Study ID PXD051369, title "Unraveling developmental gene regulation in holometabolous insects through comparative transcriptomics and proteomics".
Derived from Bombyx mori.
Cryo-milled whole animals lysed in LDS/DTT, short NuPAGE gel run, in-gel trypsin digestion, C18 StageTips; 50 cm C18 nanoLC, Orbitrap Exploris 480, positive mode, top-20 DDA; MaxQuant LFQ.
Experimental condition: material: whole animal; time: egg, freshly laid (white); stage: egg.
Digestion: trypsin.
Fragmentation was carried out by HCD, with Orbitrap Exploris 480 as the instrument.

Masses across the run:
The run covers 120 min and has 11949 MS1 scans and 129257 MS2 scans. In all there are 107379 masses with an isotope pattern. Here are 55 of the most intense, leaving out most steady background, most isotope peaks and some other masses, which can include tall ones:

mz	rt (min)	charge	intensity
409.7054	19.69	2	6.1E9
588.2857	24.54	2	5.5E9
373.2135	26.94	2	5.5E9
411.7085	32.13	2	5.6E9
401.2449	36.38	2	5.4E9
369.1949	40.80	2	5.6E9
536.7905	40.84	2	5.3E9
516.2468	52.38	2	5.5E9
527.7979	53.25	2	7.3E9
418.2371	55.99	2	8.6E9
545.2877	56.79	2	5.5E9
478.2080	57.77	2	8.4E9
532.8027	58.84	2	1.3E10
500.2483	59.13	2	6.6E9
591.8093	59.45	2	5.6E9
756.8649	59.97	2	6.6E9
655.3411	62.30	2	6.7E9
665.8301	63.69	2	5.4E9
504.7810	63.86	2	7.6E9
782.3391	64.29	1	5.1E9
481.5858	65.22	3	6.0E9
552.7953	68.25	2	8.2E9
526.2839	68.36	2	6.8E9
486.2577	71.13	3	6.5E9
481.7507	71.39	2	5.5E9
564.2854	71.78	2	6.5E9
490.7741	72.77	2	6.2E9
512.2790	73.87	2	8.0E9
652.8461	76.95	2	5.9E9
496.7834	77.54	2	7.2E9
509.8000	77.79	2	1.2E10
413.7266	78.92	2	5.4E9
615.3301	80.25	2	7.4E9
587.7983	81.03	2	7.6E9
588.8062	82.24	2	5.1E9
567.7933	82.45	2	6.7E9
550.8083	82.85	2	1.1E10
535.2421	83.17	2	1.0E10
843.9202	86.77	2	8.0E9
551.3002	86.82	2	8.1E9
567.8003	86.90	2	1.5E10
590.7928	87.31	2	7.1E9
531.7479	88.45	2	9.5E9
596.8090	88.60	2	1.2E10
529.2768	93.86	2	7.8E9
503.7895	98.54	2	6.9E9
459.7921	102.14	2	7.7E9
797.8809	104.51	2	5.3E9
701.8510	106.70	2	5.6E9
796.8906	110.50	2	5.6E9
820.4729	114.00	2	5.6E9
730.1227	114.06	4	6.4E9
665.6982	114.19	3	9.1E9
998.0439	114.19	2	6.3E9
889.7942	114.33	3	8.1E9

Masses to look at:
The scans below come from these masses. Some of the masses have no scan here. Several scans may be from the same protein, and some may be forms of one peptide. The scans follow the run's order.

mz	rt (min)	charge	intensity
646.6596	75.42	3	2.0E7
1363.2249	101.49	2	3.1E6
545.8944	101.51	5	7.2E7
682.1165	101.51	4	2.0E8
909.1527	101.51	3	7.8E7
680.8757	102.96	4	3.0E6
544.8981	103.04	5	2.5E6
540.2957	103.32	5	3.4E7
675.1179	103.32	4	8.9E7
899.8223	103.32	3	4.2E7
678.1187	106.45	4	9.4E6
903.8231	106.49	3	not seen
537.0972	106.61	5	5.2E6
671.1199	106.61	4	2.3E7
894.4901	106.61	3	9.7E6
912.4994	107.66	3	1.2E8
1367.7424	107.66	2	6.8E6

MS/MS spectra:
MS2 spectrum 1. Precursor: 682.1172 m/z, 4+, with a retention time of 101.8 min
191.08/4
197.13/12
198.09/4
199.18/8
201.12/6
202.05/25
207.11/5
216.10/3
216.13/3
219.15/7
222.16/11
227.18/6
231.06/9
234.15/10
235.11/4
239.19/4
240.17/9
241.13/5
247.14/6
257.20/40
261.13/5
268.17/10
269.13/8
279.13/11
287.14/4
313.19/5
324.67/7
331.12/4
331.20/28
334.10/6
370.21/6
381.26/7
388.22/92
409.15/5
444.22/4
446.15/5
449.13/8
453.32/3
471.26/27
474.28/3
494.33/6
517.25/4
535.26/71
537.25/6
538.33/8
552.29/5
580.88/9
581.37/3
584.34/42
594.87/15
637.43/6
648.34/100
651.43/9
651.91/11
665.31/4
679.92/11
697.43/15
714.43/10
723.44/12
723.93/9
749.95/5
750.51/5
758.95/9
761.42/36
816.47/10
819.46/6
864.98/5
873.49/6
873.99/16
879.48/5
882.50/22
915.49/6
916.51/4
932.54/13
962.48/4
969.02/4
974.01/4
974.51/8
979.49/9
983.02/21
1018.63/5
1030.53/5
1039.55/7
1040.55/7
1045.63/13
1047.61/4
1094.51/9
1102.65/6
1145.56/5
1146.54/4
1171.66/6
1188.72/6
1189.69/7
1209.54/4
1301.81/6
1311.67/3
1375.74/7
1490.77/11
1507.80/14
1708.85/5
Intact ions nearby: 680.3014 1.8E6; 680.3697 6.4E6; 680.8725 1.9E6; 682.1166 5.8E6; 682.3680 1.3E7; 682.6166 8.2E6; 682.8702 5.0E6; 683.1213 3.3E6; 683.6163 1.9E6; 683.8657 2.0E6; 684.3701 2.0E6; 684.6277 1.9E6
Proposed peptides:
1) KKPVALLMHGLLGSADDW[Dioxidation]LLM[Oxidation]GPSK - 90%
Protein: Egg-specific protein (693022, Q17219)
Ion assignments: int. PV (197.13), int. GSA-H2O (198.09), int. LL-CO (199.18), int. GSA (216.10), y2-H2O (216.13), int. LL (227.18), int. DD (231.06), y2 (234.15), b2-H2O (239.19), b2-NH3 (240.17), b2 (257.20), int. LM[Oxidation] (261.13), int. PVA (268.17), y3-H2O (313.19), y6++ (324.67), int. GSAD (331.12), y3 (331.20), int. DW[Dioxidation] (334.10), y4-H2O (370.21), y4 (388.22), int. DDW[Dioxidation] (449.13), b4 (453.32), y5-CH4SO (471.26), int. PVALL (494.33), y5-H2O (517.25), y5 (535.26), b10++ (538.33), y6-CH4SO (584.34), b11++ (594.87), y6 (648.34), b13++ (679.92), y7-CH4SO (697.43), b14-H2O++ (714.43), b14++ (723.44), b15-H2O++ (749.95), b15++ (758.95), y7 (761.42), b16++ (816.47), b17-H2O++ (864.98), b17++ (873.99), y8-CH4SO (915.49), b18-H2O++ (974.01), b18-NH3++ (974.51), y8 (979.49), b18++ (983.02), b9 (1018.63), y9-CH4SO (1030.53), b19++ (1039.55), y9 (1094.51), b11 (1188.72), y10 (1209.54), b12 (1301.81)

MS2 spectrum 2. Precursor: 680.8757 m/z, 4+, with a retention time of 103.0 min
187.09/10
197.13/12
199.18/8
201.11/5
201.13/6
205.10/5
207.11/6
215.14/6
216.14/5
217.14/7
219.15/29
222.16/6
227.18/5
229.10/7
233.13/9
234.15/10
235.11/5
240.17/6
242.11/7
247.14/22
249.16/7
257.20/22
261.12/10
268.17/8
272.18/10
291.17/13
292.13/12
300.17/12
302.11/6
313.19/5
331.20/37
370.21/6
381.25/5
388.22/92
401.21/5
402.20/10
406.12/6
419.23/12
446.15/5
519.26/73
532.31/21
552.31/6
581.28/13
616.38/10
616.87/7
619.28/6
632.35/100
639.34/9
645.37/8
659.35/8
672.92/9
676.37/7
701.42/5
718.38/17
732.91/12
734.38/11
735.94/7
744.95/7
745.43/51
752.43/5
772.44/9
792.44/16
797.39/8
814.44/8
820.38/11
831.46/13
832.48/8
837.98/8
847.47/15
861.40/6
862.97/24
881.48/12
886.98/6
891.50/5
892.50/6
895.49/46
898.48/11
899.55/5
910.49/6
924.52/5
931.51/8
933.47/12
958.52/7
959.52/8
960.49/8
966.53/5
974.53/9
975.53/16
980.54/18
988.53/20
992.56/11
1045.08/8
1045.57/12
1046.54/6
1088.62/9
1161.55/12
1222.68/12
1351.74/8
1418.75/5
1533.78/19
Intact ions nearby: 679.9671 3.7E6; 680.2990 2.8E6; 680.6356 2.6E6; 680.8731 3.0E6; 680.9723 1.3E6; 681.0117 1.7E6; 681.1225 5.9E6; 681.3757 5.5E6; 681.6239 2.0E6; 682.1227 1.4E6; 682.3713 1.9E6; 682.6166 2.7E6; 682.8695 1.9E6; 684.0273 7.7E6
Proposed peptides: unassigned

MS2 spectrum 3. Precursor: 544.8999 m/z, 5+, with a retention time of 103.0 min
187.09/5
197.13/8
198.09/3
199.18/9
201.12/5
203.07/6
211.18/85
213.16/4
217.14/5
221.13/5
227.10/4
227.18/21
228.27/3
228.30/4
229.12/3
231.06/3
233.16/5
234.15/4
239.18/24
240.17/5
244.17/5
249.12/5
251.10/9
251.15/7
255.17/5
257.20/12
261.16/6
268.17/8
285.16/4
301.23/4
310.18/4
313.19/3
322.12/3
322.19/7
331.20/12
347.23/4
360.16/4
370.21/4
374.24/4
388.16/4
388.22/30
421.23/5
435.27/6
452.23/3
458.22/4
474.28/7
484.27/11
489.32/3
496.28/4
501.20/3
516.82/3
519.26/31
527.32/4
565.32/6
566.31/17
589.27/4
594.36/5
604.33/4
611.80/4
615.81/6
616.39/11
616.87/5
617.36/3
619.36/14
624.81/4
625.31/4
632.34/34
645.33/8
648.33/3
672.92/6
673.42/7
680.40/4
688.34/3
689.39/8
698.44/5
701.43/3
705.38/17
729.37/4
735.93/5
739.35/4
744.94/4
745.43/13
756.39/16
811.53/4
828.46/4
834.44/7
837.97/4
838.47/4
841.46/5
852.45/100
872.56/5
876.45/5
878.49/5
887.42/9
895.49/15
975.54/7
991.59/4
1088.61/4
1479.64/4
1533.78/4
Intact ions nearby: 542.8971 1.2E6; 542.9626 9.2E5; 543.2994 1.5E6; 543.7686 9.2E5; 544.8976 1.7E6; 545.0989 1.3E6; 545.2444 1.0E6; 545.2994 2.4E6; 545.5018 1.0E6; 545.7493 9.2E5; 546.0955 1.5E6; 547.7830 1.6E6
Proposed peptides: no peptide assigned

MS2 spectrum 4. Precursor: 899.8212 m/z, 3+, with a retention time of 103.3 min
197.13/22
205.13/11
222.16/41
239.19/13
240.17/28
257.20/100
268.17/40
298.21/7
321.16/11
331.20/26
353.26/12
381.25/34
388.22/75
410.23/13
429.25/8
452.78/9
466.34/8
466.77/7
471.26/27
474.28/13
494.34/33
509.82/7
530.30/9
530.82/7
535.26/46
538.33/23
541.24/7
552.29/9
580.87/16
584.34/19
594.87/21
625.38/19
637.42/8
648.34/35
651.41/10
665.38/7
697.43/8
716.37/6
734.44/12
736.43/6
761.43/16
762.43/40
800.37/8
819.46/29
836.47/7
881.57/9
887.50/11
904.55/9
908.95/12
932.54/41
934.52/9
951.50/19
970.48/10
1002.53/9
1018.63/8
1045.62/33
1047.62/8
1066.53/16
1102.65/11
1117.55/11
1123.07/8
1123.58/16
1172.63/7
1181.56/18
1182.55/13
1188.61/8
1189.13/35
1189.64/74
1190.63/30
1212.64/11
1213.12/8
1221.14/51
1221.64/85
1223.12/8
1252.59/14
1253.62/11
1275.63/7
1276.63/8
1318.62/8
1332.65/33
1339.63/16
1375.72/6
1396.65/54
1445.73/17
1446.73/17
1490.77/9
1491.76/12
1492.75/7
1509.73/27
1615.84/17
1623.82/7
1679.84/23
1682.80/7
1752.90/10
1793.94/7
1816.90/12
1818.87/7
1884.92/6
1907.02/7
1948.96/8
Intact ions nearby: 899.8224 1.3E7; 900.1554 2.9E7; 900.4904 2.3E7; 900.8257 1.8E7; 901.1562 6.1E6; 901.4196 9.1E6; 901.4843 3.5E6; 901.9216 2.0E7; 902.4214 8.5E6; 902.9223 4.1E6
Against scan 1, this peptide measures about 28.00 Da lighter. The peaks in common include that scan's b9, b10++, b11++, y3, y4, y5, y6 and y7. Moved by the same mass: that scan's y8 to 951.50, y9 to 1066.53, y10 to 1181.56.
Proposed peptides:
1) KKPVALLMHGLLGSADDW[Trp->Kynurenin]LLM[Oxidation]GPSK - 90%
Protein: Egg-specific protein (693022, Q17219)
Ion assignments: b2-H2O (239.19), b2-NH3 (240.17), b2 (257.20), int. PVA (268.17), int. ALL (298.21), y3 (331.20), int. PVAL (381.25), y4 (388.22), y5-CH4SO (471.26), int. PVALL (494.34), b9++ (509.82), y5 (535.26), b10++ (538.33), y6-CH4SO (584.34), b11++ (594.87), int. PVALLM (625.38), y6 (648.34), b12++ (651.41), y7-CH4SO (697.43), y7 (761.43), b8 (881.57), y8-CH4SO (887.50), y17++ (908.95), y8 (951.50), y9-CH4SO (1002.53), b9 (1018.63), y9 (1066.53), y10-CH4SO (1117.55), y21++ (1123.07), y21++ iso1 (1123.58), y10 (1181.56), y23-CH4SO++ (1189.13), y23-CH4SO++ iso1 (1189.64), y23++ (1221.14), y23++ iso1 (1221.64), y11 (1252.59), y12-CH4SO (1275.63), y12-CH4SO iso1 (1276.63), y13-CH4SO (1332.65), y12 (1339.63), y13 (1396.65), y14-CH4SO (1445.73), y14-CH4SO iso1 (1446.73), y14 (1509.73), y16-CH4SO (1615.84), y16 (1679.84), y17-CH4SO (1752.90), y17 (1816.90)

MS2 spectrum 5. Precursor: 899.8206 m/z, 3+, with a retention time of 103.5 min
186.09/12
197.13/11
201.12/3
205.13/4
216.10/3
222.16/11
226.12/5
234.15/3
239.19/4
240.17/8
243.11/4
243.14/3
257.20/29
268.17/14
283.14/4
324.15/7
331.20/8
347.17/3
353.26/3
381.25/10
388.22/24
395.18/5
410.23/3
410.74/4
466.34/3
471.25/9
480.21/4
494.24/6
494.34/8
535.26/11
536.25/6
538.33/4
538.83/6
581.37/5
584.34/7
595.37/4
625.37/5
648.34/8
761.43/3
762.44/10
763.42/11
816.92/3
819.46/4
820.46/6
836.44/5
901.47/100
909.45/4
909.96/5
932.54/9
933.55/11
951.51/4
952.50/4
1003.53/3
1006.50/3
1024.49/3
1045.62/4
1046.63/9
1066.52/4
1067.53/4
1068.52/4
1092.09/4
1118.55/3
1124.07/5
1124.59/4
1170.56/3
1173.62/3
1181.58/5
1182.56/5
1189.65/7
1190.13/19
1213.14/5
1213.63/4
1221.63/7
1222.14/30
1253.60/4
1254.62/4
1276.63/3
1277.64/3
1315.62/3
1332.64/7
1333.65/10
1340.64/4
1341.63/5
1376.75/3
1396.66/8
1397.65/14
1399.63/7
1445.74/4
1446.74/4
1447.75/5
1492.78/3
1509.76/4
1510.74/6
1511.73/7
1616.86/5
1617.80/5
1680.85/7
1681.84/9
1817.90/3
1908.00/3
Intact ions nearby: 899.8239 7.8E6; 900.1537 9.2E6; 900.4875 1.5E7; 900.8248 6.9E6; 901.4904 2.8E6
Proposed peptides:
1) KKPVALLMHGLLGSADDW[Trp->Kynurenin]LLM[Oxidation]GPSK - 40%
2) another sequence or form - 60%
Protein: Egg-specific protein (693022, Q17219), if the peptide is right
Ion assignments: y2 (234.15), b2-H2O (239.19), b2-NH3 (240.17), b2 (257.20), y3 (331.20), y4 (388.22), y5-CH4SO (471.25), y5 (535.26), b10++ (538.33), b10++ iso1 (538.83), y6-CH4SO (584.34), y6 (648.34), y7 (761.43), y8 (951.51), y9 (1066.52), y9 iso1 (1067.53), y13 (1396.66), y14-CH4SO (1445.74), y14-CH4SO iso1 (1446.74), y14-CH4SO iso2 (1447.75)

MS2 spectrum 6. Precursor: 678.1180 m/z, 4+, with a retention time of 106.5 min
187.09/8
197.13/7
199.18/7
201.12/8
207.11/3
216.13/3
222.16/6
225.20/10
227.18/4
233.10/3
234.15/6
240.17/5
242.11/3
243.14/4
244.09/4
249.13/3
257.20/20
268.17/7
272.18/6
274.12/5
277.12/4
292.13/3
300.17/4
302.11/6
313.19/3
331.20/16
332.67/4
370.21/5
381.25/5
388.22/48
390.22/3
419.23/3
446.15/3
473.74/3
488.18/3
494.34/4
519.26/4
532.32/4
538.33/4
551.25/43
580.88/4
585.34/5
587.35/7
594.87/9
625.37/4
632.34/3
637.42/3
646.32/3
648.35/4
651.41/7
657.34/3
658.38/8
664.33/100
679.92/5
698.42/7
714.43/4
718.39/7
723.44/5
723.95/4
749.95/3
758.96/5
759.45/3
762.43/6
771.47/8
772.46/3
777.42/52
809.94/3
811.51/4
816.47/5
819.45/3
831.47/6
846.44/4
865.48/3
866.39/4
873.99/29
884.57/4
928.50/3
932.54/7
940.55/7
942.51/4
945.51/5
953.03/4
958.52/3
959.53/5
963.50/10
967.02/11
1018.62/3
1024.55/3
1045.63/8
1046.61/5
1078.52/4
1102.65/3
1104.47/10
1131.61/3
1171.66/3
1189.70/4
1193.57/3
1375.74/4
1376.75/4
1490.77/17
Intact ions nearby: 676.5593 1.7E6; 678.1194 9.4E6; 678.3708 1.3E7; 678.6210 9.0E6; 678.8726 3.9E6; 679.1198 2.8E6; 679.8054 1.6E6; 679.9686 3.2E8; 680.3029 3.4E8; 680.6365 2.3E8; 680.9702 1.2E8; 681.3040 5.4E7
Relative to scan 1, this peptide measures about 16.00 Da lighter. The peaks in common include scan 1's b13++, b14++, b15++, b16++, b17++, y2, y3 and y4. Shifted by that mass: scan 1's y8 to 963.50, y9 to 1078.52.
Proposed peptides:
1) KKPVALLMHGLLGSADDWLLM[Dioxidation]GPSK - 90%
Protein: Egg-specific protein (693022, Q17219)
Ion assignments: int. PV (197.13), int. LL-CO (199.18), y2-H2O (216.13), int. LL (227.18), y2 (234.15), b2-NH3 (240.17), int. GPS (242.11), int. LM[Dioxidation]-CO (249.13), b2 (257.20), int. PVA (268.17), int. WL-CO (272.18), int. LM[Dioxidation] (277.12), int. WL (300.17), y3-H2O (313.19), y3 (331.20), y6++ (332.67), y4-H2O (370.21), int. PVAL (381.25), y4 (388.22), y8-NH3++ (473.74), int. ADDW (488.18), int. PVALL (494.34), b10++ (538.33), y5 (551.25), b11++ (594.87), int. PVALLM (625.37), y6-H2O (646.32), b12++ (651.41), y6 (664.33), b13++ (679.92), b14-H2O++ (714.43), b14++ (723.44), b15-H2O++ (749.95), b15++ (758.96), y7 (777.42), b16++ (816.47), b17-NH3++ (865.48), b17++ (873.99), b18-NH3++ (958.52), y8 (963.50), b18++ (967.02), b9 (1018.62), y9 (1078.52)

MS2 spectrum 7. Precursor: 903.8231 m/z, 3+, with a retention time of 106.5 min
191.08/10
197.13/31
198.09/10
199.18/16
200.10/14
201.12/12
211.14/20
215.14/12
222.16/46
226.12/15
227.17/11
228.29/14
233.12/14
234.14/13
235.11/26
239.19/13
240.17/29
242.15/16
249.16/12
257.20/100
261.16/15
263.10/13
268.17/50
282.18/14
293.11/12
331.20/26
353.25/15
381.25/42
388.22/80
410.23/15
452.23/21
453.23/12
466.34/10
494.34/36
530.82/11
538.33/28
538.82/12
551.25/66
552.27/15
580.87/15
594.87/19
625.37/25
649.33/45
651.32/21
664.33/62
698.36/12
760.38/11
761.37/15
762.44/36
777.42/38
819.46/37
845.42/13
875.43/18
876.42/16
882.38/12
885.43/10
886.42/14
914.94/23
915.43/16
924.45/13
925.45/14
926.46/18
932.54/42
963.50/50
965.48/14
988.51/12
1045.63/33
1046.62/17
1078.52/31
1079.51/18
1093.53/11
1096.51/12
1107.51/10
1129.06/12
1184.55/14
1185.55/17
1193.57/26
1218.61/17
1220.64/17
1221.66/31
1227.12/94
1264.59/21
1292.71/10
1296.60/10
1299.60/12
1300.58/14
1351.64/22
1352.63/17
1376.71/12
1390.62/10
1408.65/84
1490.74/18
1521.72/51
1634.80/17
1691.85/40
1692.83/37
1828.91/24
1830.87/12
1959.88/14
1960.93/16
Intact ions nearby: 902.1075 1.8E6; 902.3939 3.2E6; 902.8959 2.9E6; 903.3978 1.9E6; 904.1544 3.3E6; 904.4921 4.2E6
The same neutral mass as scan 6, at another charge and at about the same time. Shared peaks include that scan's y2, y3, y4, y5, y6, y7, y8 and y9.
Proposed peptides:
1) KKPVALLMHGLLGSADDWLLM[Dioxidation]GPSK - 90%
Protein: Egg-specific protein (693022, Q17219)
Ion assignments: int. PV (197.13), int. LL-CO (199.18), int. LL (227.17), y2 (234.14), b2-H2O (239.19), b2-NH3 (240.17), b2 (257.20), int. PVA (268.17), y3 (331.20), int. PVAL (381.25), y4 (388.22), int. PVALL (494.34), b10++ (538.33), y5 (551.25), b11++ (594.87), int. PVALLM (625.37), y6 (664.33), y7-NH3 (760.38), y14++ (761.37), y7 (777.42), y17++ (914.94), y8 (963.50), y9 (1078.52), y21++ (1129.06), y10 (1193.57), y23-NH3++ (1218.61), y23++ (1227.12), y11 (1264.59), y12 (1351.64), y13-H2O (1390.62), y13 (1408.65), y14 (1521.72), y15 (1634.80), y16 (1691.85), y17 (1828.91)

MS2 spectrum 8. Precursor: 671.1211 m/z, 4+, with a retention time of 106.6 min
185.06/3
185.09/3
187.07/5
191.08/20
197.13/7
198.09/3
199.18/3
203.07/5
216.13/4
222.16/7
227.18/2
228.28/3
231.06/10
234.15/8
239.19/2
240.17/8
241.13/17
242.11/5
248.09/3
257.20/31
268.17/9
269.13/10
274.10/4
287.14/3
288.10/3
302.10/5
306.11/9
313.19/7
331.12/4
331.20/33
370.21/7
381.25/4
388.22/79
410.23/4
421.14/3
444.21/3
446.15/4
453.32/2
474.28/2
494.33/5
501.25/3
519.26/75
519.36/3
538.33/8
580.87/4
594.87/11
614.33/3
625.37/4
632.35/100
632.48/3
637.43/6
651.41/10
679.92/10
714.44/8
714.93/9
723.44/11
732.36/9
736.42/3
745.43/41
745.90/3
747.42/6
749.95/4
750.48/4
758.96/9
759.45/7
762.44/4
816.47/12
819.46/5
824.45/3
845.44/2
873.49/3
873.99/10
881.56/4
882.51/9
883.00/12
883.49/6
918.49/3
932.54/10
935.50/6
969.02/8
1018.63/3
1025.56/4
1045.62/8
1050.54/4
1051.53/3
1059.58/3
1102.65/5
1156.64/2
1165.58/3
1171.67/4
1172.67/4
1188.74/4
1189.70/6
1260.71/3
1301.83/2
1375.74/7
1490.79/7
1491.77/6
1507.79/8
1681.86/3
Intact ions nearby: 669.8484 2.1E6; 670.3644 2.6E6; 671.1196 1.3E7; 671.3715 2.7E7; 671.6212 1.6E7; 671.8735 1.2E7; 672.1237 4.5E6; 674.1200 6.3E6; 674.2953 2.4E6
Relative to scan 4, this peptide measures about 15.99 Da lighter. The peaks in common include that scan's b2, b8, b9, b10++, b11++, b12++, y3 and y4. Shifted by that mass: scan 4's y5 to 519.26, y6 to 632.35, y7 to 745.43, y8 to 935.50, y9 to 1050.54.
Proposed peptides:
1) KKPVALLMHGLLGSADDW[Trp->Kynurenin]LLMGPSK - 90%
Protein: Egg-specific protein (693022, Q17219)
Ion assignments: int. PS (185.09), int. AD (187.07), int. PV (197.13), int. LL-CO (199.18), int. DD-CO (203.07), y2-H2O (216.13), int. LL (227.18), int. DD (231.06), y2 (234.15), b2-H2O (239.19), b2-NH3 (240.17), int. GPS (242.11), b2 (257.20), int. PVA (268.17), int. SAD (274.10), int. ADD (302.10), int. DW[Trp->Kynurenin] (306.11), y3-H2O (313.19), int. GSAD (331.12), y3 (331.20), y4-H2O (370.21), int. PVAL (381.25), y4 (388.22), b4 (453.32), int. PVALL (494.33), y5-H2O (501.25), y5 (519.26), b10++ (538.33), b11++ (594.87), y6-H2O (614.33), int. PVALLM (625.37), y6 (632.35), b6 (637.43), b12++ (651.41), b13++ (679.92), b14-H2O++ (714.44), b14-NH3++ (714.93), b14++ (723.44), y7 (745.43), b15-H2O++ (749.95), b15++ (758.96), b16++ (816.47), b17++ (873.99), b8 (881.56), y8-NH3 (918.49), y8 (935.50), b18++ (969.02), b9 (1018.63), b19++ (1025.56), y9 (1050.54), y10 (1165.58), b11 (1188.74), b12 (1301.83)

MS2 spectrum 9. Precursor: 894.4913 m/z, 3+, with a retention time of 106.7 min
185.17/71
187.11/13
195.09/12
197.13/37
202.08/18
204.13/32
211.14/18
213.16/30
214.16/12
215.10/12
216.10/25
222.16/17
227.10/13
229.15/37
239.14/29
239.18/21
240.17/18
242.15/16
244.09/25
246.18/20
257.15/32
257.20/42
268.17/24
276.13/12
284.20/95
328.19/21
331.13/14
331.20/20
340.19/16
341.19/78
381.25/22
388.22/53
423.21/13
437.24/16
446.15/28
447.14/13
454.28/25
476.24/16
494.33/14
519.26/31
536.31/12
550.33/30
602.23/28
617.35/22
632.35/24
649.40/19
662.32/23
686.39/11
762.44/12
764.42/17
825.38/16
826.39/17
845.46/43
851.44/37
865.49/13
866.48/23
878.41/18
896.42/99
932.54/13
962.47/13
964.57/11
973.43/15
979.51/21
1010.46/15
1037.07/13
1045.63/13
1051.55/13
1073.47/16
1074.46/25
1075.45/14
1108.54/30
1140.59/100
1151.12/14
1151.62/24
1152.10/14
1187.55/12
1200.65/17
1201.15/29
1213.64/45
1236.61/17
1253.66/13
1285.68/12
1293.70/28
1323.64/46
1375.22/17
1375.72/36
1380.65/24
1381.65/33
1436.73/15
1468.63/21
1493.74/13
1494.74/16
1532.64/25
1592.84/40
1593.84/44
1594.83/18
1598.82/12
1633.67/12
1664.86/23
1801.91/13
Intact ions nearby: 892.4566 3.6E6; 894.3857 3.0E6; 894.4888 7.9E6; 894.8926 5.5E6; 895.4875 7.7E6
Proposed peptides:
1) KKPVALLMHGLLGSADDW[Trp->Kynurenin]LLMGPSK - 35%
2) another sequence or form - 65%
Protein: Egg-specific protein (693022, Q17219), if the peptide is right
Ion assignments: b2-NH3 (240.17), b2 (257.20), y3 (331.20), y4 (388.22), y5 (519.26), y6 (632.35), y12++ (662.32), y11 (1236.61), y12 (1323.64), y13 (1380.65), y13 iso1 (1381.65), y14 (1493.74), y14 iso1 (1494.74)

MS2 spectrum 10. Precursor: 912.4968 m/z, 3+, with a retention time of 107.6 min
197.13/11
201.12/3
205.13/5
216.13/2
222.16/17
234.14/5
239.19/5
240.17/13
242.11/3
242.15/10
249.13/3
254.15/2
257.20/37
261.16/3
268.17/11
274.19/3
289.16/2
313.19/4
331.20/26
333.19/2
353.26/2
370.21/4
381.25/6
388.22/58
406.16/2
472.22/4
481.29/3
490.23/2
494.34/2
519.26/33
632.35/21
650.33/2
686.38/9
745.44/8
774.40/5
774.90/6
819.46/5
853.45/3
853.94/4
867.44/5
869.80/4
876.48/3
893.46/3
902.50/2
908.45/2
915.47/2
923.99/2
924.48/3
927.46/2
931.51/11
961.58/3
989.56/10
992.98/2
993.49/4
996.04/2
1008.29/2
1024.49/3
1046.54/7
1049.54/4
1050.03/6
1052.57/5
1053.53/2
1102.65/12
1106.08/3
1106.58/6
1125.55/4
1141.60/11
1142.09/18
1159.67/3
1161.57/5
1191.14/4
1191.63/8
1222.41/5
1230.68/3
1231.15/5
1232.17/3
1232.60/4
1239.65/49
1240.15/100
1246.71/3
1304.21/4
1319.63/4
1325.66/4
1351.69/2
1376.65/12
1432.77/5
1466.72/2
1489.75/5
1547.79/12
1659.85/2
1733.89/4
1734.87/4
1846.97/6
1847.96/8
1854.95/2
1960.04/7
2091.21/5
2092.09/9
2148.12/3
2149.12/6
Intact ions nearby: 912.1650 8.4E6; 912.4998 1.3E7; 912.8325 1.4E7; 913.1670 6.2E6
Proposed peptides: unassigned

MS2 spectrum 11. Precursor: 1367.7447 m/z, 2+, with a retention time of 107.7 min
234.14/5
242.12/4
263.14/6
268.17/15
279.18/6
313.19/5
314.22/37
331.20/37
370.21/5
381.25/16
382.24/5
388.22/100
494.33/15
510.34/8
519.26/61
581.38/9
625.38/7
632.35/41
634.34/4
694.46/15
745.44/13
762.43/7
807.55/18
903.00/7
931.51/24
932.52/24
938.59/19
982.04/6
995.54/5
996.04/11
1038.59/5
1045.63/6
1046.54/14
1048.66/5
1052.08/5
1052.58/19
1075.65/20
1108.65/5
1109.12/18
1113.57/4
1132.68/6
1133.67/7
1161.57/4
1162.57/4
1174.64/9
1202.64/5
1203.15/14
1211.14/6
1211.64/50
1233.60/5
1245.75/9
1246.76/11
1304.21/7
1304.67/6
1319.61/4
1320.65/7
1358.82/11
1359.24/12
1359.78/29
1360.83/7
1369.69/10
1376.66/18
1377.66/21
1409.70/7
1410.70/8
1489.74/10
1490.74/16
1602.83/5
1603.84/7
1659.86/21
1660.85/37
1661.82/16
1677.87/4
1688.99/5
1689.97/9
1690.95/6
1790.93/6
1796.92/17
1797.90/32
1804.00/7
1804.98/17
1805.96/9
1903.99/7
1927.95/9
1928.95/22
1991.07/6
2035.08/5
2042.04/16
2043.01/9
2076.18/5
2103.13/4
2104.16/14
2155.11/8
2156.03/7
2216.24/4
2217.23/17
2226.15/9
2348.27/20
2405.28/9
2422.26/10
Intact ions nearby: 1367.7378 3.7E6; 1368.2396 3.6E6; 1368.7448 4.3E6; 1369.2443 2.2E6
Proposed peptides:
1) KK[Carbamidomethyl]PVALLMHGLLGSADDWLLMGPSK - 40%
2) K[Carbamidomethyl]KPVALLMHGLLGSADDWLLMGPSK - 30%
3) another sequence or form - 30%
Positional isomers that this scan does not fully resolve.
Protein: Egg-specific protein (693022, Q17219), if the peptide is right
Ion assignments under the best match: y2 (234.14), int. GPS (242.12), int. PVA (268.17), y3-H2O (313.19), b2 (314.22), y3 (331.20), y4-H2O (370.21), int. PVAL (381.25), int. K[Carbamidomethyl]PV (382.24), y4 (388.22), int. PVALL (494.33), b4 (510.34), y5 (519.26), b5 (581.38), int. PVALLM (625.38), y6 (632.35), b6 (694.46), y7 (745.44), b7 (807.55), y8 (931.51), y8 iso1 (932.52), b8 (938.59), b18++ (995.54), y9 (1046.54), b19++ (1052.08), b9 (1075.65), b10 (1132.68), y10 (1161.57), y10 iso1 (1162.57), b22++ (1202.64), b22++ iso1 (1203.15), y23++ (1211.14), b11 (1245.75), b11 iso1 (1246.76), p-NH3++ (1359.24), y13 (1376.66), y13 iso1 (1377.66), y14 (1489.74), y14 iso1 (1490.74), y15 (1602.83), y15 iso1 (1603.84), y16 (1659.86), y16 iso1 (1660.85), y17 (1796.92), b17 (1804.00), y18 (1927.95), b19 (2103.13), b20 (2216.24)

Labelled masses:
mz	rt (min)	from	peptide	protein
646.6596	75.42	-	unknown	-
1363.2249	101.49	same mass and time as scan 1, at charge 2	KKPVALLMHGLLGSADDW[Dioxidation]LLM[Oxidation]GPSK	Egg-specific protein (Q17219)
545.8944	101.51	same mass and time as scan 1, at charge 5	KKPVALLMHGLLGSADDW[Dioxidation]LLM[Oxidation]GPSK	Egg-specific protein (Q17219)
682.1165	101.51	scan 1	KKPVALLMHGLLGSADDW[Dioxidation]LLM[Oxidation]GPSK	Egg-specific protein (Q17219)
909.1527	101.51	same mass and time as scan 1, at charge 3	KKPVALLMHGLLGSADDW[Dioxidation]LLM[Oxidation]GPSK	Egg-specific protein (Q17219)
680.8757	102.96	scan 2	unknown	-
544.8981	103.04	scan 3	unknown	-
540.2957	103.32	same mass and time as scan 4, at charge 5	KKPVALLMHGLLGSADDW[Trp->Kynurenin]LLM[Oxidation]GPSK	Egg-specific protein (Q17219)
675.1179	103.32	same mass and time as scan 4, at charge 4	KKPVALLMHGLLGSADDW[Trp->Kynurenin]LLM[Oxidation]GPSK	Egg-specific protein (Q17219)
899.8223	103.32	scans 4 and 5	KKPVALLMHGLLGSADDW[Trp->Kynurenin]LLM[Oxidation]GPSK	Egg-specific protein (Q17219)
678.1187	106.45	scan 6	KKPVALLMHGLLGSADDWLLM[Dioxidation]GPSK	Egg-specific protein (Q17219)
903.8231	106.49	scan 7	KKPVALLMHGLLGSADDWLLM[Dioxidation]GPSK	Egg-specific protein (Q17219)
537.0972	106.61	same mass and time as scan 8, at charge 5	KKPVALLMHGLLGSADDW[Trp->Kynurenin]LLMGPSK	Egg-specific protein (Q17219)
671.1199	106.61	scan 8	KKPVALLMHGLLGSADDW[Trp->Kynurenin]LLMGPSK	Egg-specific protein (Q17219)
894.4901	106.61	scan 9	KKPVALLMHGLLGSADDW[Trp->Kynurenin]LLMGPSK (only a guess)	Egg-specific protein (Q17219), if the peptide is right
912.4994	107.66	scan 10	unknown	-
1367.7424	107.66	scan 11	KK[Carbamidomethyl]PVALLMHGLLGSADDWLLMGPSK (only a guess)	Egg-specific protein (Q17219), if the peptide is right